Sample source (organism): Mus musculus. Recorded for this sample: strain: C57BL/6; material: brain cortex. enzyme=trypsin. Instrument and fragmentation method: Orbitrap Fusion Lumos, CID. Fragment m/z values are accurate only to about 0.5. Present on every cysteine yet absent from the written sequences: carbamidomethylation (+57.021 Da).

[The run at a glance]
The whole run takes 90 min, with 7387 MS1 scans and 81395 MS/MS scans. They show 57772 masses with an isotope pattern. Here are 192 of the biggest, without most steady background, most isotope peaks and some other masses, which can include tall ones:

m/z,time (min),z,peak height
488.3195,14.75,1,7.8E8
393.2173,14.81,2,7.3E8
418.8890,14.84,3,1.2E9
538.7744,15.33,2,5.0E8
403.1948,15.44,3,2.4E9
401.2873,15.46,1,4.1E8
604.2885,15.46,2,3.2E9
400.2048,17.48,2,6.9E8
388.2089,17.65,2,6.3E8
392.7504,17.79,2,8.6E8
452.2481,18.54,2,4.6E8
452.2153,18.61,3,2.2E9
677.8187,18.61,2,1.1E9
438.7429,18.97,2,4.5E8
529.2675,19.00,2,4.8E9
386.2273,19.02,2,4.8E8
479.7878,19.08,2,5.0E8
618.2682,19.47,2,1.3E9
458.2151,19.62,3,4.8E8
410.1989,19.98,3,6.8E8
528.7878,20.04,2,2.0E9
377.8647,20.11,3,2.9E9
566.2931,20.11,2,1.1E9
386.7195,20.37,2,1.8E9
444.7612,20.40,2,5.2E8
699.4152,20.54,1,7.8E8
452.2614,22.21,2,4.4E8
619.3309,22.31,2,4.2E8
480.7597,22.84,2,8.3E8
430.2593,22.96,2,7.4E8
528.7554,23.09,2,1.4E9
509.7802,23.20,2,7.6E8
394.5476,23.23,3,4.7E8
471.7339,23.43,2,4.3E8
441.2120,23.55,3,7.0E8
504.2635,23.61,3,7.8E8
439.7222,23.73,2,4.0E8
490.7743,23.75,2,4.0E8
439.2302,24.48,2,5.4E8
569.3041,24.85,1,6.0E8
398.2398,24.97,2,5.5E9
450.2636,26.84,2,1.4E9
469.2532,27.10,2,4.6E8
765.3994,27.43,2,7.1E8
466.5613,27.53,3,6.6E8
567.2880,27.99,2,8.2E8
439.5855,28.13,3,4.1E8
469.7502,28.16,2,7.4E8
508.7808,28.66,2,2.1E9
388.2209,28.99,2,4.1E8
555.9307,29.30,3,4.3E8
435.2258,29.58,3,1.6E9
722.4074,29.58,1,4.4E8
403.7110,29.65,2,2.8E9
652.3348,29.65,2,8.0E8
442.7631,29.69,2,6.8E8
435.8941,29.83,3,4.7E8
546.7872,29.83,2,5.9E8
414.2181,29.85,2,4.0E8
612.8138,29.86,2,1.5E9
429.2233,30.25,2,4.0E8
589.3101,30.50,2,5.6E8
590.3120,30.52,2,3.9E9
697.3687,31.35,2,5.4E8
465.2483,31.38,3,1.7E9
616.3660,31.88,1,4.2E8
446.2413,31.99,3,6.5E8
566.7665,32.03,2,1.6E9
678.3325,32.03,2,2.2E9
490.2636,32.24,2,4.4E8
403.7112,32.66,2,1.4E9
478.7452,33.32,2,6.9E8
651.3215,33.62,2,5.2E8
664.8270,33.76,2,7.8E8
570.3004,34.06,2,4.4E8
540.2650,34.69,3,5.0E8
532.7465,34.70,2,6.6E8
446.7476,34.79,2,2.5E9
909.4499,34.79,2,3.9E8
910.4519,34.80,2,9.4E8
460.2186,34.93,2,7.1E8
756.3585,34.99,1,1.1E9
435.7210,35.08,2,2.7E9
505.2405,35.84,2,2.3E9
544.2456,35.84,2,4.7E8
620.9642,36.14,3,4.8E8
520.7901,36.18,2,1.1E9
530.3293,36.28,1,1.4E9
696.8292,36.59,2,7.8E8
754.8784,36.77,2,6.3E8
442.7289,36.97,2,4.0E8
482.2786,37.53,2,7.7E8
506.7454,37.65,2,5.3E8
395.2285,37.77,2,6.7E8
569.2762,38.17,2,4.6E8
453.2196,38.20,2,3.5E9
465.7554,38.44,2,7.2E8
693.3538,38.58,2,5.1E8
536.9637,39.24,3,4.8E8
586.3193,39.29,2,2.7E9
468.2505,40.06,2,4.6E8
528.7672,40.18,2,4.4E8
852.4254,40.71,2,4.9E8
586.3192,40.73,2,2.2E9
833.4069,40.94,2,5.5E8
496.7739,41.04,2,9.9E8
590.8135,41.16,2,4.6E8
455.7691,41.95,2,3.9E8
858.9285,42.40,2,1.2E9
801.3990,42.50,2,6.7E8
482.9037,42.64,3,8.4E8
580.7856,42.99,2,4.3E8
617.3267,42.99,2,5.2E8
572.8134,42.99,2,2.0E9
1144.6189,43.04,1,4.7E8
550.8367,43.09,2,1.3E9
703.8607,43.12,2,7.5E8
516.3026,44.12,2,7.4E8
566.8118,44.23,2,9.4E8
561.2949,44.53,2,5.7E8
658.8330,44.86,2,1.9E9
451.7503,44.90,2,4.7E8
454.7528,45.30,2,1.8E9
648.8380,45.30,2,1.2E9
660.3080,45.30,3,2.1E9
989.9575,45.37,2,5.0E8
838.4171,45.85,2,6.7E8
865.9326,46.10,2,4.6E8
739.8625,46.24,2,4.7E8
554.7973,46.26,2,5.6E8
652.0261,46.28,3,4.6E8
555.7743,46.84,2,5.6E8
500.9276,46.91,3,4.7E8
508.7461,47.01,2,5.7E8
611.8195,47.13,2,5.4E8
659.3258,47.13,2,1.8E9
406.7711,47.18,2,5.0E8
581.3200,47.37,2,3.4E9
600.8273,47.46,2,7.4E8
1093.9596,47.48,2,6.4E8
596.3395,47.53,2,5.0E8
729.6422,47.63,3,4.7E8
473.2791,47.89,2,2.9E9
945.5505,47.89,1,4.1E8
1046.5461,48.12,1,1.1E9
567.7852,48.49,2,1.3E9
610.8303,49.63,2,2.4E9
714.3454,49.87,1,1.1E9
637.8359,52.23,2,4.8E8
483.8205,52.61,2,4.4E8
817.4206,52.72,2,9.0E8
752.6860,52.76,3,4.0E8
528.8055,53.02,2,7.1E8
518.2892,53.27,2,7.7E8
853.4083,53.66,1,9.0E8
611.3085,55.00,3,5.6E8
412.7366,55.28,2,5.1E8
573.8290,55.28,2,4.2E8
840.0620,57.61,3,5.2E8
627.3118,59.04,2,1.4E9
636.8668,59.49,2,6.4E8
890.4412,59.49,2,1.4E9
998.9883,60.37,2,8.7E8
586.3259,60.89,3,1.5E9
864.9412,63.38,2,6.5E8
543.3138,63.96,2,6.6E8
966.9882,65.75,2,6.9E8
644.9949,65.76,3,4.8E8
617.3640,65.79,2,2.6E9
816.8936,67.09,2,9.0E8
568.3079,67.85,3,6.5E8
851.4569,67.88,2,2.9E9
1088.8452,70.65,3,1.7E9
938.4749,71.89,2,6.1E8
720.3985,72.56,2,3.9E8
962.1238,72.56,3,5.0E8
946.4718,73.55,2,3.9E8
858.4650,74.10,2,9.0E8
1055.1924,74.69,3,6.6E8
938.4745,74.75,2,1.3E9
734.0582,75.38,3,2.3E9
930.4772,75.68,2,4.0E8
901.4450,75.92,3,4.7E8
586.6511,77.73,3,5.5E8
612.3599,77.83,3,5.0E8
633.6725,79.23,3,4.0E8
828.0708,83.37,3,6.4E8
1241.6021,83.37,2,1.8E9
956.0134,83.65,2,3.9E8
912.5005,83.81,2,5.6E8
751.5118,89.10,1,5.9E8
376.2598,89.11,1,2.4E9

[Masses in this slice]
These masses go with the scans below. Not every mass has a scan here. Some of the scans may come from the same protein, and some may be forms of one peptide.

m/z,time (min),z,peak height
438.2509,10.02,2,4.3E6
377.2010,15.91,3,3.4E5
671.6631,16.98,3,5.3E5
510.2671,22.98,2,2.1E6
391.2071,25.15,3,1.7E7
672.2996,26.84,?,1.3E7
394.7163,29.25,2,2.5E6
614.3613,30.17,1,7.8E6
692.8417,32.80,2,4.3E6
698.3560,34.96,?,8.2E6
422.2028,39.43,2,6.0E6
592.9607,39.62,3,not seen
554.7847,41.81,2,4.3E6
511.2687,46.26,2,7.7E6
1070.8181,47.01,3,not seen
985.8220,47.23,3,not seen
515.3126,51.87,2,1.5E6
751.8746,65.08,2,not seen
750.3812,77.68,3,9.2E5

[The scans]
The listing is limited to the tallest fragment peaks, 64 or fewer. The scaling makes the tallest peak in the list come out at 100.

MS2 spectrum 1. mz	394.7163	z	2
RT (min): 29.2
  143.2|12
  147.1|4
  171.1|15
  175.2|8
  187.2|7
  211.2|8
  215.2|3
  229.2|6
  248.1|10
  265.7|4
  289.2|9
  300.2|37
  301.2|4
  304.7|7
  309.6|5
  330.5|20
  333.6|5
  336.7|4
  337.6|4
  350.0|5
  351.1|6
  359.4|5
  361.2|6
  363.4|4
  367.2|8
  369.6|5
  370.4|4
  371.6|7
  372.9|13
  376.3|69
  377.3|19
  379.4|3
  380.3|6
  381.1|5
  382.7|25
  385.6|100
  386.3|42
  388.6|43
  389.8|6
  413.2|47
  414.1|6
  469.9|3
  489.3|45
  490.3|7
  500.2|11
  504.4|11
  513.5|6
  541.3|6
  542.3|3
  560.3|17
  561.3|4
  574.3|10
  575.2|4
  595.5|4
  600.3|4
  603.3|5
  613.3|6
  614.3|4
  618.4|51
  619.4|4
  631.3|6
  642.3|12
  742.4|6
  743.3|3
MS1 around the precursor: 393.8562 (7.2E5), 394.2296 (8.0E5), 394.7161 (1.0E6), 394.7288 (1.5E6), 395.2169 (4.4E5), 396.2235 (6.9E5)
Best candidate: (ac)-SVALSNR
Est. probability: 99%
Assigned peaks:
  143.2|12 [unknown]
  147.1|4 [unknown]
  171.1|15 [unknown]
  175.2|8 [y1]
  187.2|7 [unknown]
  211.2|8 [b2-18]
  215.2|3 [unknown]
  229.2|6 [b2]
  248.1|10 [unknown]
  265.7|4 [unknown]
  289.2|9 [y2]
  300.2|37 [b3]
  301.2|4 [unknown]
  304.7|7 [unknown]
  309.6|5 [unknown]
  330.5|20 [y6^2]
  333.6|5 [unknown]
  336.7|4 [unknown]
  337.6|4 [unknown]
  350.0|5 [unknown]
  351.1|6 [unknown]
  359.4|5 [unknown]
  361.2|6 [unknown]
  363.4|4 [unknown]
  367.2|8 [unknown]
  369.6|5 [unknown]
  370.4|4 [unknown]
  371.6|7 [unknown]
  372.9|13 [unknown]
  376.3|69 [y3]
  377.3|19 [y3+i]
  379.4|3 [unknown]
  380.3|6 [unknown]
  381.1|5 [unknown]
  382.7|25 [unknown]
  385.6|100 [precursor-18^2]
  386.3|42 [unknown]
  388.6|43 [unknown]
  389.8|6 [unknown]
  413.2|47 [b4]
  414.1|6 [b4+i]
  469.9|3 [unknown]
  489.3|45 [y4]
  490.3|7 [y4+i]
  500.2|11 [b5]
  504.4|11 [unknown]
  513.5|6 [unknown]
  541.3|6 [unknown]
  542.3|3 [unknown]
  560.3|17 [y5]
  561.3|4 [y5+i]
  574.3|10 [unknown]
  575.2|4 [unknown]
  595.5|4 [unknown]
  600.3|4 [unknown]
  603.3|5 [unknown]
  613.3|6 [unknown]
  614.3|4 [unknown]
  618.4|51 [unknown]
  619.4|4 [unknown]
  631.3|6 [unknown]
  642.3|12 [y6-17]
  742.4|6 [unknown]
  743.3|3 [unknown]

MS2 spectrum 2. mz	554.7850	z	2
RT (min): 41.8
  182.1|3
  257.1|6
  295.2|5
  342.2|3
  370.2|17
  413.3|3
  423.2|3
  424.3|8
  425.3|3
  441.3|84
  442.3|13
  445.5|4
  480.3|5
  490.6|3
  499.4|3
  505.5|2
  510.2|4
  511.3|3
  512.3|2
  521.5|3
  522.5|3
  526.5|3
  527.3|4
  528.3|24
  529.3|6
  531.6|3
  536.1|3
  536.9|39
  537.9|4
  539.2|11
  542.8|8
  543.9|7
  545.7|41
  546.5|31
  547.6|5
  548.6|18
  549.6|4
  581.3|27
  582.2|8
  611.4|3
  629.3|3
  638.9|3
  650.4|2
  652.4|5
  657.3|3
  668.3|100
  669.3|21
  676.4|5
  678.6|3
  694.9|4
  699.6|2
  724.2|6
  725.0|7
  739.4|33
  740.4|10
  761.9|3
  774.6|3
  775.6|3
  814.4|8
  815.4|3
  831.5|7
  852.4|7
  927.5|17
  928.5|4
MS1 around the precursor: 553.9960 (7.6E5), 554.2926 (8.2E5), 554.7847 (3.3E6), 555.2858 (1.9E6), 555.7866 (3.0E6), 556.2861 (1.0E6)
Best candidate: GAQIASTGQLY
Est. probability: 99%
Assigned peaks:
  182.1|3 [y1]
  257.1|6 [b3]
  295.2|5 [y2]
  342.2|3 [a4]
  370.2|17 [b4]
  413.3|3 [a5]
  423.2|3 [unknown]
  424.3|8 [b5-17]
  425.3|3 [unknown]
  441.3|84 [b5]
  442.3|13 [b5+i]
  445.5|4 [unknown]
  480.3|5 [y4]
  490.6|3 [unknown]
  499.4|3 [unknown]
  505.5|2 [unknown]
  510.2|4 [b6-18]
  511.3|3 [unknown]
  512.3|2 [unknown]
  521.5|3 [unknown]
  522.5|3 [unknown]
  526.5|3 [unknown]
  527.3|4 [unknown]
  528.3|24 [b6]
  529.3|6 [b6+i]
  531.6|3 [unknown]
  536.1|3 [unknown]
  536.9|39 [unknown]
  537.9|4 [unknown]
  539.2|11 [unknown]
  542.8|8 [unknown]
  543.9|7 [unknown]
  545.7|41 [precursor-18^2]
  546.5|31 [unknown]
  547.6|5 [unknown]
  548.6|18 [unknown]
  549.6|4 [unknown]
  581.3|27 [y5]
  582.2|8 [y5+i]
  611.4|3 [b7-18]
  629.3|3 [b7]
  638.9|3 [unknown]
  650.4|2 [unknown]
  652.4|5 [unknown]
  657.3|3 [unknown]
  668.3|100 [y6]
  669.3|21 [unknown]
  676.4|5 [unknown]
  678.6|3 [unknown]
  694.9|4 [unknown]
  699.6|2 [unknown]
  724.2|6 [unknown]
  725.0|7 [unknown]
  739.4|33 [y7]
  740.4|10 [y7+i]
  761.9|3 [unknown]
  774.6|3 [unknown]
  775.6|3 [unknown]
  814.4|8 [b9]
  815.4|3 [b9+i]
  831.5|7 [unknown]
  852.4|7 [y8]
  927.5|17 [b10]
  928.5|4 [b10+i]

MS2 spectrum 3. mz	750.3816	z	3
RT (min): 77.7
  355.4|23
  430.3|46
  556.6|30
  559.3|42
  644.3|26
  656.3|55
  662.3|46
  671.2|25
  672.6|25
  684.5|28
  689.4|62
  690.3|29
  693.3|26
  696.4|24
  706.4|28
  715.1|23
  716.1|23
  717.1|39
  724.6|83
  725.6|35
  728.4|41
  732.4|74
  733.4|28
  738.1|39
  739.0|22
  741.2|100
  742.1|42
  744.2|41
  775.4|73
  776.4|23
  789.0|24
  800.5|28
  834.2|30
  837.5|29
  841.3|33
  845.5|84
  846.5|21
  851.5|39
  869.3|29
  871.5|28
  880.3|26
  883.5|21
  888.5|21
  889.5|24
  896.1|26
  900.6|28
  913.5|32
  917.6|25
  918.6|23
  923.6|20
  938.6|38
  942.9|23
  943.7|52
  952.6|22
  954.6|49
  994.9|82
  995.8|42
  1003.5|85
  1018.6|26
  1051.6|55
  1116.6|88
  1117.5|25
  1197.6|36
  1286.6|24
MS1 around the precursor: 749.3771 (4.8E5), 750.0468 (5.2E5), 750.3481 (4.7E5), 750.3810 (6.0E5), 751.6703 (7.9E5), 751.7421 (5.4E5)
Best candidate: NEAEVINM(ox)SEELAQLEGILK as its M+3 isotope
Est. probability: 90%
Assigned peaks:
  355.4|23 [unknown]
  430.3|46 [y4]
  556.6|30 [unknown]
  559.3|42 [y5]
  644.3|26 [unknown]
  656.3|55 [b6]
  662.3|46 [unknown]
  671.2|25 [unknown]
  672.6|25 [y6]
  684.5|28 [unknown]
  689.4|62 [unknown]
  690.3|29 [unknown]
  693.3|26 [unknown]
  696.4|24 [unknown]
  706.4|28 [unknown]
  715.1|23 [unknown]
  716.1|23 [unknown]
  717.1|39 [unknown]
  724.6|83 [unknown]
  725.6|35 [unknown]
  728.4|41 [unknown]
  732.4|74 [unknown]
  733.4|28 [unknown]
  738.1|39 [unknown]
  739.0|22 [unknown]
  741.2|100 [unknown]
  742.1|42 [unknown]
  744.2|41 [unknown]
  775.4|73 [unknown]
  776.4|23 [unknown]
  789.0|24 [unknown]
  800.5|28 [y7]
  834.2|30 [unknown]
  837.5|29 [unknown]
  841.3|33 [unknown]
  845.5|84 [unknown]
  846.5|21 [unknown]
  851.5|39 [unknown]
  869.3|29 [unknown]
  871.5|28 [y8]
  880.3|26 [unknown]
  883.5|21 [unknown]
  888.5|21 [unknown]
  889.5|24 [unknown]
  896.1|26 [unknown]
  900.6|28 [unknown]
  913.5|32 [unknown]
  917.6|25 [b8]
  918.6|23 [unknown]
  923.6|20 [unknown]
  938.6|38 [unknown]
  942.9|23 [unknown]
  943.7|52 [unknown]
  952.6|22 [unknown]
  954.6|49 [unknown]
  994.9|82 [unknown]
  995.8|42 [unknown]
  1003.5|85 [unknown]
  1018.6|26 [unknown]
  1051.6|55 [unknown]
  1116.6|88 [unknown]
  1117.5|25 [unknown]
  1197.6|36 [unknown]
  1286.6|24 [unknown]

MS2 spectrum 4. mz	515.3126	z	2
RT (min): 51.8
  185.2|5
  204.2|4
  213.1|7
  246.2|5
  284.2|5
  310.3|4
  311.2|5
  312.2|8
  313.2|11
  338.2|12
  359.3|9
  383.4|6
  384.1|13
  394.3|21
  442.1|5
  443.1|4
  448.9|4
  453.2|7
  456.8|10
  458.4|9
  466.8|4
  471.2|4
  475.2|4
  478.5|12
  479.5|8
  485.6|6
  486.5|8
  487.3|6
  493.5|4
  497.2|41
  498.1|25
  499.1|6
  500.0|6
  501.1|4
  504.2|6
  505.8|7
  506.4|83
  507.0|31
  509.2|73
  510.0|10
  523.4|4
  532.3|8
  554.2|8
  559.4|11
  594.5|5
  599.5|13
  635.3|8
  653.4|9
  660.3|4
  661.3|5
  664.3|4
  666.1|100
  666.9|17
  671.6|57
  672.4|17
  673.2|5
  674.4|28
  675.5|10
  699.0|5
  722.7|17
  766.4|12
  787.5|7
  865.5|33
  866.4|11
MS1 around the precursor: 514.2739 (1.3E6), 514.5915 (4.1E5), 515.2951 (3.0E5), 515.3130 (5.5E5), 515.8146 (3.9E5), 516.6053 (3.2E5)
Best candidate: ELIDTVLVK
Est. probability: 99%
Assigned peaks:
  185.2|5 [unknown]
  204.2|4 [unknown]
  213.1|7 [unknown]
  246.2|5 [y2]
  284.2|5 [unknown]
  310.3|4 [unknown]
  311.2|5 [unknown]
  312.2|8 [unknown]
  313.2|11 [unknown]
  338.2|12 [b3-18]
  359.3|9 [y3]
  383.4|6 [unknown]
  384.1|13 [unknown]
  394.3|21 [y7^2]
  442.1|5 [unknown]
  443.1|4 [unknown]
  448.9|4 [unknown]
  453.2|7 [b4-18]
  456.8|10 [unknown]
  458.4|9 [y4]
  466.8|4 [unknown]
  471.2|4 [b4]
  475.2|4 [unknown]
  478.5|12 [unknown]
  479.5|8 [unknown]
  485.6|6 [unknown]
  486.5|8 [unknown]
  487.3|6 [unknown]
  493.5|4 [unknown]
  497.2|41 [unknown]
  498.1|25 [unknown]
  499.1|6 [unknown]
  500.0|6 [unknown]
  501.1|4 [unknown]
  504.2|6 [unknown]
  505.8|7 [unknown]
  506.4|83 [precursor-18^2]
  507.0|31 [unknown]
  509.2|73 [unknown]
  510.0|10 [unknown]
  523.4|4 [unknown]
  532.3|8 [unknown]
  554.2|8 [unknown]
  559.4|11 [y5]
  594.5|5 [unknown]
  599.5|13 [unknown]
  635.3|8 [unknown]
  653.4|9 [b6-18]
  660.3|4 [unknown]
  661.3|5 [unknown]
  664.3|4 [unknown]
  666.1|100 [unknown]
  666.9|17 [unknown]
  671.6|57 [b6]
  672.4|17 [unknown]
  673.2|5 [unknown]
  674.4|28 [y6]
  675.5|10 [y6+i]
  699.0|5 [unknown]
  722.7|17 [unknown]
  766.4|12 [b7-18]
  787.5|7 [y7]
  865.5|33 [b8-18]
  866.4|11 [b8-18+i]

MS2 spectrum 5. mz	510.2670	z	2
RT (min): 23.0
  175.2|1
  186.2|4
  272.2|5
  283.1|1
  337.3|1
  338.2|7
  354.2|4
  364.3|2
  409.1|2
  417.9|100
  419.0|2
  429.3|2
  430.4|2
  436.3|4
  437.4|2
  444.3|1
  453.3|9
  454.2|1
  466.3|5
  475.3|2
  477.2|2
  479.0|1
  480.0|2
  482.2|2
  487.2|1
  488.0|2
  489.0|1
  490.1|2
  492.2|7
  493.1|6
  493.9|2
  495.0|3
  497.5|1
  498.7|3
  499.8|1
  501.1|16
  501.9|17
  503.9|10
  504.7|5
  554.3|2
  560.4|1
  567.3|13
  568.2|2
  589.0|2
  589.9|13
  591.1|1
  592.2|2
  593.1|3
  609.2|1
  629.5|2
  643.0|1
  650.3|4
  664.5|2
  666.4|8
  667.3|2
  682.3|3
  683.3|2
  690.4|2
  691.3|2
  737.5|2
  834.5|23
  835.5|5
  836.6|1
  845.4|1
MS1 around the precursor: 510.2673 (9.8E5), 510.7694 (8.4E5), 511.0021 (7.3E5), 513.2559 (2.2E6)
Best candidate: ANPAVTQYR
Est. probability: 99%
Assigned peaks:
  175.2|1 [unknown]
  186.2|4 [b2]
  272.2|5 [unknown]
  283.1|1 [unknown]
  337.3|1 [unknown]
  338.2|7 [y2]
  354.2|4 [b4]
  364.3|2 [unknown]
  409.1|2 [unknown]
  417.9|100 [y7^2]
  419.0|2 [unknown]
  429.3|2 [unknown]
  430.4|2 [unknown]
  436.3|4 [b5-17]
  437.4|2 [unknown]
  444.3|1 [unknown]
  453.3|9 [b5]
  454.2|1 [b5+i]
  466.3|5 [y3]
  475.3|2 [unknown]
  477.2|2 [unknown]
  479.0|1 [unknown]
  480.0|2 [unknown]
  482.2|2 [unknown]
  487.2|1 [unknown]
  488.0|2 [unknown]
  489.0|1 [unknown]
  490.1|2 [unknown]
  492.2|7 [unknown]
  493.1|6 [unknown]
  493.9|2 [unknown]
  495.0|3 [unknown]
  497.5|1 [unknown]
  498.7|3 [unknown]
  499.8|1 [unknown]
  501.1|16 [precursor-18^2]
  501.9|17 [unknown]
  503.9|10 [unknown]
  504.7|5 [unknown]
  554.3|2 [unknown]
  560.4|1 [unknown]
  567.3|13 [y4]
  568.2|2 [y4+i]
  589.0|2 [unknown]
  589.9|13 [unknown]
  591.1|1 [unknown]
  592.2|2 [unknown]
  593.1|3 [unknown]
  609.2|1 [unknown]
  629.5|2 [unknown]
  643.0|1 [unknown]
  650.3|4 [unknown]
  664.5|2 [unknown]
  666.4|8 [y5]
  667.3|2 [y5+i]
  682.3|3 [b7]
  683.3|2 [b7+i]
  690.4|2 [unknown]
  691.3|2 [unknown]
  737.5|2 [unknown]
  834.5|23 [y7]
  835.5|5 [y7+i]
  836.6|1 [unknown]
  845.4|1 [unknown]

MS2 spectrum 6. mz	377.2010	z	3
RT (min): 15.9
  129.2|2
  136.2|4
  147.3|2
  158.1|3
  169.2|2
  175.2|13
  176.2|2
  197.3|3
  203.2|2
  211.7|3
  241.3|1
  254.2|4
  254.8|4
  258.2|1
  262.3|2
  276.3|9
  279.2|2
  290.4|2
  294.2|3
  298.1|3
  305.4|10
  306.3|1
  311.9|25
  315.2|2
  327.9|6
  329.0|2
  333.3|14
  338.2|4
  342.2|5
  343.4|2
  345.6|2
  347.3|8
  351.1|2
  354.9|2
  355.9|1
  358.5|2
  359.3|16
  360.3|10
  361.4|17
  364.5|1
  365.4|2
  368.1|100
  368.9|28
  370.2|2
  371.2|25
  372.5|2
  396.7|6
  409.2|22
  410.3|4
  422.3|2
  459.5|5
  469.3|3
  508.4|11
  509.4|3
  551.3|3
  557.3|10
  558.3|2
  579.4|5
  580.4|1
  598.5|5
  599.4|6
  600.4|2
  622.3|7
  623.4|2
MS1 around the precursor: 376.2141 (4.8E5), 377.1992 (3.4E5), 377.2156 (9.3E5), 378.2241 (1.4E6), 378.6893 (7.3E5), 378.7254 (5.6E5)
Best candidate: RHGAEAVAYR
Est. probability: 99%
Assigned peaks:
  129.2|2 [unknown]
  136.2|4 [imm Y]
  147.3|2 [unknown]
  158.1|3 [y1-17]
  169.2|2 [unknown]
  175.2|13 [y1]
  176.2|2 [unknown]
  197.3|3 [unknown]
  203.2|2 [unknown]
  211.7|3 [unknown]
  241.3|1 [unknown]
  254.2|4 [unknown]
  254.8|4 [unknown]
  258.2|1 [unknown]
  262.3|2 [unknown]
  276.3|9 [b5^2 or b2-18]
  279.2|2 [unknown]
  290.4|2 [y5^2]
  294.2|3 [b2]
  298.1|3 [unknown]
  305.4|10 [unknown]
  306.3|1 [unknown]
  311.9|25 [b6^2]
  315.2|2 [unknown]
  327.9|6 [unknown]
  329.0|2 [unknown]
  333.3|14 [b3-18]
  338.2|4 [y2]
  342.2|5 [unknown]
  343.4|2 [unknown]
  345.6|2 [unknown]
  347.3|8 [unknown]
  351.1|2 [unknown]
  354.9|2 [unknown]
  355.9|1 [unknown]
  358.5|2 [unknown]
  359.3|16 [unknown]
  360.3|10 [unknown]
  361.4|17 [b7^2]
  364.5|1 [unknown]
  365.4|2 [unknown]
  368.1|100 [unknown]
  368.9|28 [unknown]
  370.2|2 [unknown]
  371.2|25 [precursor-18^3]
  372.5|2 [unknown]
  396.7|6 [unknown]
  409.2|22 [y3]
  410.3|4 [y3+i]
  422.3|2 [b4]
  459.5|5 [unknown]
  469.3|3 [unknown]
  508.4|11 [y4]
  509.4|3 [y4+i]
  551.3|3 [b5]
  557.3|10 [unknown]
  558.3|2 [unknown]
  579.4|5 [y5]
  580.4|1 [y5+i]
  598.5|5 [unknown]
  599.4|6 [unknown]
  600.4|2 [unknown]
  622.3|7 [b6]
  623.4|2 [b6+i]

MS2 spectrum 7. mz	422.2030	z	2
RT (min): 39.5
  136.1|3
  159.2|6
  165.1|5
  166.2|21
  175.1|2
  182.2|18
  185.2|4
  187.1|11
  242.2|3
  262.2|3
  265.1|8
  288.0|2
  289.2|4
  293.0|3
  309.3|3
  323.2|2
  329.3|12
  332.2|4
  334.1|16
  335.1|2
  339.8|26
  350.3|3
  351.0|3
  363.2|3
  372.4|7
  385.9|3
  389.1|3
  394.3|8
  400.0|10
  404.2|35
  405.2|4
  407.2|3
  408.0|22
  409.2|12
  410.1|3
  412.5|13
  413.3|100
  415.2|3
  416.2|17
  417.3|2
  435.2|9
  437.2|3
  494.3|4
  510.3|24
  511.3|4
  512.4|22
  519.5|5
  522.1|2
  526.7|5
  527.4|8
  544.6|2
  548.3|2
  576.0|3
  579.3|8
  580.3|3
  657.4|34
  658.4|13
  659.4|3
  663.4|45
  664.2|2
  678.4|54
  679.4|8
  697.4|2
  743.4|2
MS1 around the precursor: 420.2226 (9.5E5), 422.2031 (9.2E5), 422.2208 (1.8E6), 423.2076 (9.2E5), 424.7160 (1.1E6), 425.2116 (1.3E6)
Best candidate: DAFTFSR
Est. probability: 99%
Assigned peaks:
  136.1|3 [unknown]
  159.2|6 [a2]
  165.1|5 [unknown]
  166.2|21 [unknown]
  175.1|2 [y1]
  182.2|18 [unknown]
  185.2|4 [unknown]
  187.1|11 [b2]
  242.2|3 [unknown]
  262.2|3 [y2]
  265.1|8 [unknown]
  288.0|2 [unknown]
  289.2|4 [unknown]
  293.0|3 [unknown]
  309.3|3 [unknown]
  323.2|2 [unknown]
  329.3|12 [y5^2]
  332.2|4 [unknown]
  334.1|16 [b3]
  335.1|2 [unknown]
  339.8|26 [unknown]
  350.3|3 [unknown]
  351.0|3 [unknown]
  363.2|3 [unknown]
  372.4|7 [unknown]
  385.9|3 [unknown]
  389.1|3 [unknown]
  394.3|8 [unknown]
  400.0|10 [unknown]
  404.2|35 [unknown]
  405.2|4 [unknown]
  407.2|3 [unknown]
  408.0|22 [unknown]
  409.2|12 [y3]
  410.1|3 [y3+i]
  412.5|13 [unknown]
  413.3|100 [precursor-18^2]
  415.2|3 [unknown]
  416.2|17 [unknown]
  417.3|2 [unknown]
  435.2|9 [b4]
  437.2|3 [unknown]
  494.3|4 [unknown]
  510.3|24 [y4]
  511.3|4 [y4+i]
  512.4|22 [unknown]
  519.5|5 [unknown]
  522.1|2 [unknown]
  526.7|5 [unknown]
  527.4|8 [unknown]
  544.6|2 [unknown]
  548.3|2 [unknown]
  576.0|3 [unknown]
  579.3|8 [unknown]
  580.3|3 [unknown]
  657.4|34 [y5]
  658.4|13 [y5+i]
  659.4|3 [unknown]
  663.4|45 [unknown]
  664.2|2 [unknown]
  678.4|54 [unknown]
  679.4|8 [unknown]
  697.4|2 [unknown]
  743.4|2 [unknown]

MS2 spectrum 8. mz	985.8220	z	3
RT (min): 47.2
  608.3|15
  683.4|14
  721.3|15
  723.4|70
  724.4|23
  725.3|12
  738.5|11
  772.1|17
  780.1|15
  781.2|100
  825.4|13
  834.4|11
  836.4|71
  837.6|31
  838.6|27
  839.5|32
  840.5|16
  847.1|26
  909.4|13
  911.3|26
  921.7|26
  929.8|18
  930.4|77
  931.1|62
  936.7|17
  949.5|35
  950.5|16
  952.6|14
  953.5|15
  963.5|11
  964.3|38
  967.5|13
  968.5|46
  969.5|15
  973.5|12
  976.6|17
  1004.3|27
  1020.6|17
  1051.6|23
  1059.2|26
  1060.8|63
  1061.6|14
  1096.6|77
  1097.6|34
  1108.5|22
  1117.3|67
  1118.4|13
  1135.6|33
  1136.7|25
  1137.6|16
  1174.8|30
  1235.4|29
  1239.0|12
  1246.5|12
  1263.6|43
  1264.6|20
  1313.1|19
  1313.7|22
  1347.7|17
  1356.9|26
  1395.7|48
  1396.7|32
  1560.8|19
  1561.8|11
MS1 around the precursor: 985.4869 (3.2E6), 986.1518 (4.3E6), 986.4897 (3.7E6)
Best candidate: DGVSKPVGVEQPSDPTVQDALLDQM(ox)SPK as its M+2 isotope
Est. probability: 85%
Assigned peaks:
  608.3|15 [unknown]
  683.4|14 [b7]
  721.3|15 [y6]
  723.4|70 [b8-17]
  724.4|23 [b8-17+i]
  725.3|12 [unknown]
  738.5|11 [unknown]
  772.1|17 [unknown]
  780.1|15 [y14^2]
  781.2|100 [unknown]
  825.4|13 [unknown]
  834.4|11 [y7]
  836.4|71 [unknown]
  837.6|31 [unknown]
  838.6|27 [unknown]
  839.5|32 [b9]
  840.5|16 [b9+i]
  847.1|26 [b17^2]
  909.4|13 [unknown]
  911.3|26 [b18^2]
  921.7|26 [unknown]
  929.8|18 [y17^2]
  930.4|77 [unknown]
  931.1|62 [unknown]
  936.7|17 [unknown]
  949.5|35 [unknown]
  950.5|16 [unknown]
  952.6|14 [unknown]
  953.5|15 [unknown]
  963.5|11 [unknown]
  964.3|38 [unknown]
  967.5|13 [unknown]
  968.5|46 [b10 or b19^2]
  969.5|15 [unknown]
  973.5|12 [unknown]
  976.6|17 [unknown]
  1004.3|27 [b20^2]
  1020.6|17 [unknown]
  1051.6|23 [b21-18^2]
  1059.2|26 [unknown]
  1060.8|63 [b21^2]
  1061.6|14 [unknown]
  1096.6|77 [b11]
  1097.6|34 [b11+i]
  1108.5|22 [unknown]
  1117.3|67 [b22^2]
  1118.4|13 [unknown]
  1135.6|33 [unknown]
  1136.7|25 [unknown]
  1137.6|16 [unknown]
  1174.8|30 [b23^2]
  1235.4|29 [unknown]
  1239.0|12 [b24^2]
  1246.5|12 [unknown]
  1263.6|43 [b13-17]
  1264.6|20 [b13-17+i]
  1313.1|19 [unknown]
  1313.7|22 [unknown]
  1347.7|17 [unknown]
  1356.9|26 [unknown]
  1395.7|48 [b14]
  1396.7|32 [b14+i]
  1560.8|19 [unknown]
  1561.8|11 [unknown]

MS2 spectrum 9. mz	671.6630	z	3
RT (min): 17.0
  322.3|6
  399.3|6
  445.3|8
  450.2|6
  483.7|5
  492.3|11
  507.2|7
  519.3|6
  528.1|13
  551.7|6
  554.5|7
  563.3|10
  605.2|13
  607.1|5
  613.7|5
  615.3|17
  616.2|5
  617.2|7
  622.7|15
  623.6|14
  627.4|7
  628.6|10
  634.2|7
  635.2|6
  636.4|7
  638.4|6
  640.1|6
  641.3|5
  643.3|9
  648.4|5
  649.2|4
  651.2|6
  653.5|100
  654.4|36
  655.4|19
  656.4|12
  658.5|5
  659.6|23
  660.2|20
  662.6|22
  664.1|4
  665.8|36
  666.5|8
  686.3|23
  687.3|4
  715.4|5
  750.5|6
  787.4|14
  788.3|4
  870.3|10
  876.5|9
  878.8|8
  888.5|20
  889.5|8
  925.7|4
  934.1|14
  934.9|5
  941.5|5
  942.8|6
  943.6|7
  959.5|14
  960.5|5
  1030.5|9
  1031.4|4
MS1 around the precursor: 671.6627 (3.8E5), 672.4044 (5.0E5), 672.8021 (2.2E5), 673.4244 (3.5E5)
Best candidate: KQQEAAQQAAATTASEHSR
Est. probability: 99%
Assigned peaks:
  322.3|6 [unknown]
  399.3|6 [y3]
  445.3|8 [unknown]
  450.2|6 [unknown]
  483.7|5 [unknown]
  492.3|11 [b9^2]
  507.2|7 [unknown]
  519.3|6 [unknown]
  528.1|13 [b10^2]
  551.7|6 [unknown]
  554.5|7 [unknown]
  563.3|10 [b11^2]
  605.2|13 [unknown]
  607.1|5 [unknown]
  613.7|5 [unknown]
  615.3|17 [y5]
  616.2|5 [y5+i]
  617.2|7 [unknown]
  622.7|15 [unknown]
  623.6|14 [unknown]
  627.4|7 [unknown]
  628.6|10 [unknown]
  634.2|7 [unknown]
  635.2|6 [unknown]
  636.4|7 [unknown]
  638.4|6 [b6-18]
  640.1|6 [unknown]
  641.3|5 [unknown]
  643.3|9 [unknown]
  648.4|5 [unknown]
  649.2|4 [unknown]
  651.2|6 [unknown]
  653.5|100 [unknown]
  654.4|36 [unknown]
  655.4|19 [unknown]
  656.4|12 [unknown]
  658.5|5 [unknown]
  659.6|23 [unknown]
  660.2|20 [unknown]
  662.6|22 [unknown]
  664.1|4 [unknown]
  665.8|36 [precursor-18^3]
  666.5|8 [unknown]
  686.3|23 [y6]
  687.3|4 [y6+i]
  715.4|5 [unknown]
  750.5|6 [y15^2]
  787.4|14 [y7]
  788.3|4 [y7+i]
  870.3|10 [unknown]
  876.5|9 [b17^2]
  878.8|8 [unknown]
  888.5|20 [y8]
  889.5|8 [y8+i]
  925.7|4 [unknown]
  934.1|14 [y18-18^2]
  934.9|5 [unknown]
  941.5|5 [y9-18]
  942.8|6 [unknown]
  943.6|7 [unknown]
  959.5|14 [y9]
  960.5|5 [y9+i]
  1030.5|9 [y10]
  1031.4|4 [y10+i]

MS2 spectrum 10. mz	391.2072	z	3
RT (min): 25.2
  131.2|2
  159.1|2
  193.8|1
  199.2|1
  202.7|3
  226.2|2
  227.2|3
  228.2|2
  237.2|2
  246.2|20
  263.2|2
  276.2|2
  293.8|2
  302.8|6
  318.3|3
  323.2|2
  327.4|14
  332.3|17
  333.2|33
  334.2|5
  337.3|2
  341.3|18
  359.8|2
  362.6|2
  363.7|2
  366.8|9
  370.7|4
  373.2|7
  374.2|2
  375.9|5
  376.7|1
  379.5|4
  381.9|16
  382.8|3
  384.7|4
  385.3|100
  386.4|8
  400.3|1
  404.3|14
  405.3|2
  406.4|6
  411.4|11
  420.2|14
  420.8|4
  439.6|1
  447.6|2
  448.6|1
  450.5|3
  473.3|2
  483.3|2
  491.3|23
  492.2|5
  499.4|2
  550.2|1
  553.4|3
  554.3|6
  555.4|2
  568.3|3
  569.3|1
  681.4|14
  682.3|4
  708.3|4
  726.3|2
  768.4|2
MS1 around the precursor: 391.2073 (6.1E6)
Best candidate: TEHSLLSAGTR
Est. probability: 99%
Assigned peaks:
  131.2|2 [unknown]
  159.1|2 [unknown]
  193.8|1 [unknown]
  199.2|1 [unknown]
  202.7|3 [unknown]
  226.2|2 [unknown]
  227.2|3 [unknown]
  228.2|2 [unknown]
  237.2|2 [unknown]
  246.2|20 [y5^2]
  263.2|2 [unknown]
  276.2|2 [y2]
  293.8|2 [unknown]
  302.8|6 [y6^2]
  318.3|3 [unknown]
  323.2|2 [unknown]
  327.4|14 [unknown]
  332.3|17 [b6-18^2]
  333.2|33 [y3]
  334.2|5 [unknown]
  337.3|2 [unknown]
  341.3|18 [b6^2]
  359.8|2 [unknown]
  362.6|2 [unknown]
  363.7|2 [unknown]
  366.8|9 [unknown]
  370.7|4 [unknown]
  373.2|7 [unknown]
  374.2|2 [unknown]
  375.9|5 [unknown]
  376.7|1 [unknown]
  379.5|4 [unknown]
  381.9|16 [unknown]
  382.8|3 [unknown]
  384.7|4 [b7^2]
  385.3|100 [unknown]
  386.4|8 [unknown]
  400.3|1 [unknown]
  404.3|14 [y4]
  405.3|2 [y4+i]
  406.4|6 [unknown]
  411.4|11 [b8-18^2]
  420.2|14 [b8^2]
  420.8|4 [unknown]
  439.6|1 [unknown]
  447.6|2 [unknown]
  448.6|1 [unknown]
  450.5|3 [unknown]
  473.3|2 [unknown]
  483.3|2 [unknown]
  491.3|23 [y5]
  492.2|5 [y5+i]
  499.4|2 [b10^2]
  550.2|1 [unknown]
  553.4|3 [unknown]
  554.3|6 [unknown]
  555.4|2 [unknown]
  568.3|3 [b5]
  569.3|1 [b5+i]
  681.4|14 [b6]
  682.3|4 [b6+i]
  708.3|4 [unknown]
  726.3|2 [unknown]
  768.4|2 [b7]

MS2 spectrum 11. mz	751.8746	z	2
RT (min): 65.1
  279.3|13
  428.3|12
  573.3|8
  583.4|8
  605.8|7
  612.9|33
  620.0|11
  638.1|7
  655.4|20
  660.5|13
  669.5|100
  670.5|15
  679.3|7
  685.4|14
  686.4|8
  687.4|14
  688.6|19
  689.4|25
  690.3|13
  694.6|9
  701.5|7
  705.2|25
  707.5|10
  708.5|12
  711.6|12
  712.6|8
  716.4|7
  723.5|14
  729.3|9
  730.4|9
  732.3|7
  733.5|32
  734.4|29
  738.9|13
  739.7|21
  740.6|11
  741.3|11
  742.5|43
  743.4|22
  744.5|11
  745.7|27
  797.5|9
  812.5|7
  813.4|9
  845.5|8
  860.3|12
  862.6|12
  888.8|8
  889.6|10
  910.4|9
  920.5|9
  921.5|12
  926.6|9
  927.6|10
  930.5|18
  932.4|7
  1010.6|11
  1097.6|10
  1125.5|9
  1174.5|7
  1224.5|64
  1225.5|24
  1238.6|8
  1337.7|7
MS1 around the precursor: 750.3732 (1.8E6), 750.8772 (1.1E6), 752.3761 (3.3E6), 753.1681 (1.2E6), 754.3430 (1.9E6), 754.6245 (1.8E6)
Best candidate: YEISPDKEYVLF
Est. probability: 99%
Assigned peaks:
  279.3|13 [y2]
  428.3|12 [unknown]
  573.3|8 [b5-17]
  583.4|8 [unknown]
  605.8|7 [y10^2]
  612.9|33 [b10^2]
  620.0|11 [unknown]
  638.1|7 [unknown]
  655.4|20 [unknown]
  660.5|13 [unknown]
  669.5|100 [b11^2]
  670.5|15 [unknown]
  679.3|7 [unknown]
  685.4|14 [unknown]
  686.4|8 [unknown]
  687.4|14 [b6-18]
  688.6|19 [unknown]
  689.4|25 [unknown]
  690.3|13 [unknown]
  694.6|9 [unknown]
  701.5|7 [unknown]
  705.2|25 [b6]
  707.5|10 [unknown]
  708.5|12 [unknown]
  711.6|12 [unknown]
  712.6|8 [unknown]
  716.4|7 [unknown]
  723.5|14 [unknown]
  729.3|9 [unknown]
  730.4|9 [unknown]
  732.3|7 [unknown]
  733.5|32 [unknown]
  734.4|29 [unknown]
  738.9|13 [unknown]
  739.7|21 [unknown]
  740.6|11 [unknown]
  741.3|11 [unknown]
  742.5|43 [precursor-18^2]
  743.4|22 [unknown]
  744.5|11 [unknown]
  745.7|27 [unknown]
  797.5|9 [unknown]
  812.5|7 [unknown]
  813.4|9 [unknown]
  845.5|8 [unknown]
  860.3|12 [unknown]
  862.6|12 [unknown]
  888.8|8 [unknown]
  889.6|10 [unknown]
  910.4|9 [unknown]
  920.5|9 [unknown]
  921.5|12 [unknown]
  926.6|9 [unknown]
  927.6|10 [unknown]
  930.5|18 [unknown]
  932.4|7 [unknown]
  1010.6|11 [y8]
  1097.6|10 [y9]
  1125.5|9 [b9]
  1174.5|7 [unknown]
  1224.5|64 [b10]
  1225.5|24 [b10+i]
  1238.6|8 [unknown]
  1337.7|7 [b11]

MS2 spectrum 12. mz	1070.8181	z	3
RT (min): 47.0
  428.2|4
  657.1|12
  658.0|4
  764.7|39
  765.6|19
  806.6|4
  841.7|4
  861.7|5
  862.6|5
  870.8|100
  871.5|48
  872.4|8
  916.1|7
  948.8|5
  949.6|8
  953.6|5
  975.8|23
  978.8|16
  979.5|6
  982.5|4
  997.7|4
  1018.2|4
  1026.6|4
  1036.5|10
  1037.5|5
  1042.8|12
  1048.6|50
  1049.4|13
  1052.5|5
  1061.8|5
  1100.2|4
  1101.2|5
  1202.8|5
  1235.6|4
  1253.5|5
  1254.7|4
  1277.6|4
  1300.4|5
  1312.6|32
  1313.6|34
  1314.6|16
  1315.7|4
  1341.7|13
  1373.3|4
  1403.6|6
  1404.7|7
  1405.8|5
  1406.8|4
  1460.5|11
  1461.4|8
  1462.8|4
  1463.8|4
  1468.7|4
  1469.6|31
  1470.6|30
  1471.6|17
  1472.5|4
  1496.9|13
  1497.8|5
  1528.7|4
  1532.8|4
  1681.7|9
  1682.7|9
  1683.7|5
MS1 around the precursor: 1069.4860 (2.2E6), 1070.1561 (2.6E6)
Best candidate: CKLEEM(ox)GFKDTDPDSKPFSLQ(deam)ETYEAK
Est. probability: 70%
Assigned peaks:
  428.2|4 [unknown]
  657.1|12 [y11^2]
  658.0|4 [unknown]
  764.7|39 [y13^2]
  765.6|19 [unknown]
  806.6|4 [unknown]
  841.7|4 [unknown]
  861.7|5 [unknown]
  862.6|5 [unknown]
  870.8|100 [y15^2]
  871.5|48 [unknown]
  872.4|8 [unknown]
  916.1|7 [unknown]
  948.8|5 [unknown]
  949.6|8 [unknown]
  953.6|5 [unknown]
  975.8|23 [unknown]
  978.8|16 [y17^2]
  979.5|6 [unknown]
  982.5|4 [y8]
  997.7|4 [unknown]
  1018.2|4 [unknown]
  1026.6|4 [unknown]
  1036.5|10 [y18^2]
  1037.5|5 [unknown]
  1042.8|12 [unknown]
  1048.6|50 [unknown]
  1049.4|13 [unknown]
  1052.5|5 [y9-17]
  1061.8|5 [unknown]
  1100.2|4 [unknown]
  1101.2|5 [unknown]
  1202.8|5 [y21^2]
  1235.6|4 [unknown]
  1253.5|5 [unknown]
  1254.7|4 [unknown]
  1277.6|4 [unknown]
  1300.4|5 [unknown]
  1312.6|32 [unknown]
  1313.6|34 [y11]
  1314.6|16 [y11+i]
  1315.7|4 [unknown]
  1341.7|13 [unknown]
  1373.3|4 [unknown]
  1403.6|6 [unknown]
  1404.7|7 [unknown]
  1405.8|5 [unknown]
  1406.8|4 [unknown]
  1460.5|11 [unknown]
  1461.4|8 [unknown]
  1462.8|4 [unknown]
  1463.8|4 [unknown]
  1468.7|4 [unknown]
  1469.6|31 [unknown]
  1470.6|30 [unknown]
  1471.6|17 [unknown]
  1472.5|4 [unknown]
  1496.9|13 [b25^2]
  1497.8|5 [unknown]
  1528.7|4 [y13]
  1532.8|4 [b26^2]
  1681.7|9 [unknown]
  1682.7|9 [unknown]
  1683.7|5 [unknown]

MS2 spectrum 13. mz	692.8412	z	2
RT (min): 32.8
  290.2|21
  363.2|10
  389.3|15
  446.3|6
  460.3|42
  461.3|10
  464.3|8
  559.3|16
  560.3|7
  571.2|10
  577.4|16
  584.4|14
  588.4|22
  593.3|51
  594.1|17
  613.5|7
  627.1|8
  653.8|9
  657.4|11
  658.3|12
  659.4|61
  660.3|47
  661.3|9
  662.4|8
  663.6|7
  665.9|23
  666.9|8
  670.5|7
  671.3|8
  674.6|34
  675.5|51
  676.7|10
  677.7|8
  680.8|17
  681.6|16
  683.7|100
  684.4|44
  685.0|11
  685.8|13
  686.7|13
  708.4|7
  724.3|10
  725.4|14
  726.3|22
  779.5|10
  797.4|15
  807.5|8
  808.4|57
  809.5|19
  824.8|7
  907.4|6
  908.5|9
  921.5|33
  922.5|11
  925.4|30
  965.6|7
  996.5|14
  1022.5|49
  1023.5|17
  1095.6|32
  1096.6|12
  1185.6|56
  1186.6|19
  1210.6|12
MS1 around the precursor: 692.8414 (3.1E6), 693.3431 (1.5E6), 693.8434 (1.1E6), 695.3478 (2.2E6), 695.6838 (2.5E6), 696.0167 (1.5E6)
Best candidate: AQYTLM(ox)AQAVDR as its M+2 isotope
Est. probability: 99%
Assigned peaks:
  290.2|21 [y2]
  363.2|10 [b3]
  389.3|15 [y3]
  446.3|6 [b4-18]
  460.3|42 [y4]
  461.3|10 [y4+i]
  464.3|8 [b4]
  559.3|16 [b5-18]
  560.3|7 [unknown]
  571.2|10 [unknown]
  577.4|16 [b5]
  584.4|14 [unknown]
  588.4|22 [y5]
  593.3|51 [unknown]
  594.1|17 [unknown]
  613.5|7 [unknown]
  627.1|8 [unknown]
  653.8|9 [unknown]
  657.4|11 [unknown]
  658.3|12 [unknown]
  659.4|61 [y6]
  660.3|47 [unknown]
  661.3|9 [unknown]
  662.4|8 [unknown]
  663.6|7 [unknown]
  665.9|23 [unknown]
  666.9|8 [unknown]
  670.5|7 [unknown]
  671.3|8 [unknown]
  674.6|34 [unknown]
  675.5|51 [unknown]
  676.7|10 [unknown]
  677.7|8 [unknown]
  680.8|17 [unknown]
  681.6|16 [unknown]
  683.7|100 [precursor-17^2]
  684.4|44 [unknown]
  685.0|11 [unknown]
  685.8|13 [unknown]
  686.7|13 [unknown]
  708.4|7 [unknown]
  724.3|10 [b6]
  725.4|14 [unknown]
  726.3|22 [unknown]
  779.5|10 [unknown]
  797.4|15 [unknown]
  807.5|8 [unknown]
  808.4|57 [unknown]
  809.5|19 [unknown]
  824.8|7 [unknown]
  907.4|6 [unknown]
  908.5|9 [unknown]
  921.5|33 [unknown]
  922.5|11 [unknown]
  925.4|30 [unknown]
  965.6|7 [unknown]
  996.5|14 [unknown]
  1022.5|49 [unknown]
  1023.5|17 [unknown]
  1095.6|32 [unknown]
  1096.6|12 [unknown]
  1185.6|56 [unknown]
  1186.6|19 [unknown]
  1210.6|12 [unknown]

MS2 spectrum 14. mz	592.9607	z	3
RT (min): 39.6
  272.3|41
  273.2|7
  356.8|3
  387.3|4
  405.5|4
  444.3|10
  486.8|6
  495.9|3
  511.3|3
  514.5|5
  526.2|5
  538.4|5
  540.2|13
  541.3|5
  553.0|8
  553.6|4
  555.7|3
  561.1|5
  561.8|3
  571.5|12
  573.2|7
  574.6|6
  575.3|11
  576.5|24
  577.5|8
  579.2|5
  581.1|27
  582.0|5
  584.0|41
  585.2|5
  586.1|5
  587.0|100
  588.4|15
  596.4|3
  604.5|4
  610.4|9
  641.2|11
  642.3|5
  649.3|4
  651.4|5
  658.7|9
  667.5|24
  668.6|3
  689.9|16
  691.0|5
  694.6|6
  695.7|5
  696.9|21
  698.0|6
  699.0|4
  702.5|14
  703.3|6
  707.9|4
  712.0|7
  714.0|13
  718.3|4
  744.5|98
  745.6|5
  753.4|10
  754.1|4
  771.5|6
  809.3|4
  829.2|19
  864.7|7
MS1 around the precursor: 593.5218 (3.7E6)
Best candidate: LLQQLAM(ox)TGTEEGDPR as its M+2 isotope
Est. probability: 80%
Assigned peaks:
  272.3|41 [y2]
  273.2|7 [unknown]
  356.8|3 [unknown]
  387.3|4 [y3]
  405.5|4 [unknown]
  444.3|10 [y4]
  486.8|6 [unknown]
  495.9|3 [unknown]
  511.3|3 [unknown]
  514.5|5 [unknown]
  526.2|5 [unknown]
  538.4|5 [unknown]
  540.2|13 [unknown]
  541.3|5 [unknown]
  553.0|8 [unknown]
  553.6|4 [unknown]
  555.7|3 [unknown]
  561.1|5 [unknown]
  561.8|3 [unknown]
  571.5|12 [unknown]
  573.2|7 [y5]
  574.6|6 [unknown]
  575.3|11 [unknown]
  576.5|24 [unknown]
  577.5|8 [unknown]
  579.2|5 [unknown]
  581.1|27 [unknown]
  582.0|5 [unknown]
  584.0|41 [unknown]
  585.2|5 [unknown]
  586.1|5 [unknown]
  587.0|100 [unknown]
  588.4|15 [unknown]
  596.4|3 [b5]
  604.5|4 [unknown]
  610.4|9 [unknown]
  641.2|11 [unknown]
  642.3|5 [unknown]
  649.3|4 [unknown]
  651.4|5 [unknown]
  658.7|9 [unknown]
  667.5|24 [b6]
  668.6|3 [b6+i]
  689.9|16 [unknown]
  691.0|5 [unknown]
  694.6|6 [unknown]
  695.7|5 [unknown]
  696.9|21 [unknown]
  698.0|6 [unknown]
  699.0|4 [unknown]
  702.5|14 [unknown]
  703.3|6 [unknown]
  707.9|4 [unknown]
  712.0|7 [unknown]
  714.0|13 [unknown]
  718.3|4 [unknown]
  744.5|98 [unknown]
  745.6|5 [unknown]
  753.4|10 [unknown]
  754.1|4 [unknown]
  771.5|6 [unknown]
  809.3|4 [unknown]
  829.2|19 [unknown]
  864.7|7 [unknown]

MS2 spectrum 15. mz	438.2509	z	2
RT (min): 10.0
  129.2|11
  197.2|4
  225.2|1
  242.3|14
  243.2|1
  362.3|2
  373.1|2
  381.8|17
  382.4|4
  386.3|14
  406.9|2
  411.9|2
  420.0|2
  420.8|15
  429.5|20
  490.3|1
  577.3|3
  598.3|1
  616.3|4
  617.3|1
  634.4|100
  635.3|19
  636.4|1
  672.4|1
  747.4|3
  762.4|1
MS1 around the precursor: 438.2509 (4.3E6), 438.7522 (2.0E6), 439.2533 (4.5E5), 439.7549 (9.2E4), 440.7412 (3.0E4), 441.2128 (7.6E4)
Best candidate: LKGSQGTGK
Est. probability: 99%
Assigned peaks:
  129.2|11 [y1-18]
  197.2|4 [unknown]
  225.2|1 [b2-17]
  242.3|14 [b2]
  243.2|1 [unknown]
  362.3|2 [unknown]
  373.1|2 [unknown]
  381.8|17 [y8^2]
  382.4|4 [unknown]
  386.3|14 [b4]
  406.9|2 [unknown]
  411.9|2 [unknown]
  420.0|2 [unknown]
  420.8|15 [unknown]
  429.5|20 [precursor-18^2]
  490.3|1 [unknown]
  577.3|3 [y6]
  598.3|1 [unknown]
  616.3|4 [y7-18]
  617.3|1 [unknown]
  634.4|100 [y7]
  635.3|19 [y7+i]
  636.4|1 [unknown]
  672.4|1 [b7]
  747.4|3 [unknown]
  762.4|1 [unknown]

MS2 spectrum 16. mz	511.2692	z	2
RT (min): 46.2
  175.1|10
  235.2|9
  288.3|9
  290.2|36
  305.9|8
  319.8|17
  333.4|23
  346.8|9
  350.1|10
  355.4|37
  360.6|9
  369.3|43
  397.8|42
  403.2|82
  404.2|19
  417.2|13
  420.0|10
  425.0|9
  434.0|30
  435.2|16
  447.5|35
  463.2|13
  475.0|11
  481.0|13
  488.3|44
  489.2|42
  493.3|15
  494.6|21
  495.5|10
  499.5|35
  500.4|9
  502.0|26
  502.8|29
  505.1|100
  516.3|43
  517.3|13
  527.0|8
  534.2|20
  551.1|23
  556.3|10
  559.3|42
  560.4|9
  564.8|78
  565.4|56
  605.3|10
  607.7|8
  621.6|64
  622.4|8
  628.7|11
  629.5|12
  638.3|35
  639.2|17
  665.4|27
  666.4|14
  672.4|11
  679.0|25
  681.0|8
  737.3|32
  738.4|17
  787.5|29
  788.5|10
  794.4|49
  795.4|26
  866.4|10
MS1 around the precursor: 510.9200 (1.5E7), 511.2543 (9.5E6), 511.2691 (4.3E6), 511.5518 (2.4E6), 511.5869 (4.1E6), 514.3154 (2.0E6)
Best candidate: FSDLAAELR
Est. probability: 99%
Assigned peaks:
  175.1|10 [y1]
  235.2|9 [b2]
  288.3|9 [y2]
  290.2|36 [unknown]
  305.9|8 [unknown]
  319.8|17 [unknown]
  333.4|23 [unknown]
  346.8|9 [unknown]
  350.1|10 [b3]
  355.4|37 [unknown]
  360.6|9 [unknown]
  369.3|43 [unknown]
  397.8|42 [unknown]
  403.2|82 [unknown]
  404.2|19 [unknown]
  417.2|13 [y3]
  420.0|10 [unknown]
  425.0|9 [unknown]
  434.0|30 [unknown]
  435.2|16 [unknown]
  447.5|35 [unknown]
  463.2|13 [b4]
  475.0|11 [unknown]
  481.0|13 [unknown]
  488.3|44 [y4]
  489.2|42 [unknown]
  493.3|15 [unknown]
  494.6|21 [unknown]
  495.5|10 [unknown]
  499.5|35 [unknown]
  500.4|9 [unknown]
  502.0|26 [unknown]
  502.8|29 [unknown]
  505.1|100 [unknown]
  516.3|43 [unknown]
  517.3|13 [unknown]
  527.0|8 [unknown]
  534.2|20 [b5]
  551.1|23 [unknown]
  556.3|10 [unknown]
  559.3|42 [y5]
  560.4|9 [y5+i]
  564.8|78 [unknown]
  565.4|56 [unknown]
  605.3|10 [b6]
  607.7|8 [unknown]
  621.6|64 [unknown]
  622.4|8 [unknown]
  628.7|11 [unknown]
  629.5|12 [unknown]
  638.3|35 [unknown]
  639.2|17 [unknown]
  665.4|27 [unknown]
  666.4|14 [unknown]
  672.4|11 [y6]
  679.0|25 [unknown]
  681.0|8 [unknown]
  737.3|32 [unknown]
  738.4|17 [unknown]
  787.5|29 [y7]
  788.5|10 [y7+i]
  794.4|49 [unknown]
  795.4|26 [unknown]
  866.4|10 [unknown]

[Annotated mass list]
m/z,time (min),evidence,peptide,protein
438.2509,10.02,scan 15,LKGSQGTGK,Pfkp
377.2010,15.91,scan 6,RHGAEAVAYR,Cep170b
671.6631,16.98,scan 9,KQQEAAQQAAATTASEHSR,Scn1a
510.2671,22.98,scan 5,ANPAVTQYR,Kirrel3
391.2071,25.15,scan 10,TEHSLLSAGTR,Trappc10
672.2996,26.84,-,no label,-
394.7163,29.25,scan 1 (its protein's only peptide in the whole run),(ac)-SVALSNR,Aif1l (rests on one peptide)
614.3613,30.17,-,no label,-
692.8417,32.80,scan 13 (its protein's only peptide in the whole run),AQYTLM(ox)AQAVDR as its M+2 isotope,Cdh11 (rests on one peptide)
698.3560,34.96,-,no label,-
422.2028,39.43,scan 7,DAFTFSR,Usp32
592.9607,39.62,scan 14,LLQQLAM(ox)TGTEEGDPR as its M+2 isotope (uncertain),"Gapvd1, if the peptide is right"
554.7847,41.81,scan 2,GAQIASTGQLY,Bcan
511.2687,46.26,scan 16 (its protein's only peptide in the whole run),FSDLAAELR,Abca2 (rests on one peptide)
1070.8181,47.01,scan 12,CKLEEM(ox)GFKDTDPDSKPFSLQ(deam)ETYEAK (uncertain),"Septin11 (or a close relative), if the peptide is right"
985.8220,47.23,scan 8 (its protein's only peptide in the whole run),DGVSKPVGVEQPSDPTVQDALLDQM(ox)SPK as its M+2 isotope,Tacc1 (rests on one peptide)
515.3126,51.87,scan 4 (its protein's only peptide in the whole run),ELIDTVLVK,Birc2 (rests on one peptide)
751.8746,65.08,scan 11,YEISPDKEYVLF,Dpp6
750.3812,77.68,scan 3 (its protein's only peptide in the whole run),NEAEVINM(ox)SEELAQLEGILK as its M+3 isotope,Fryl (rests on one peptide)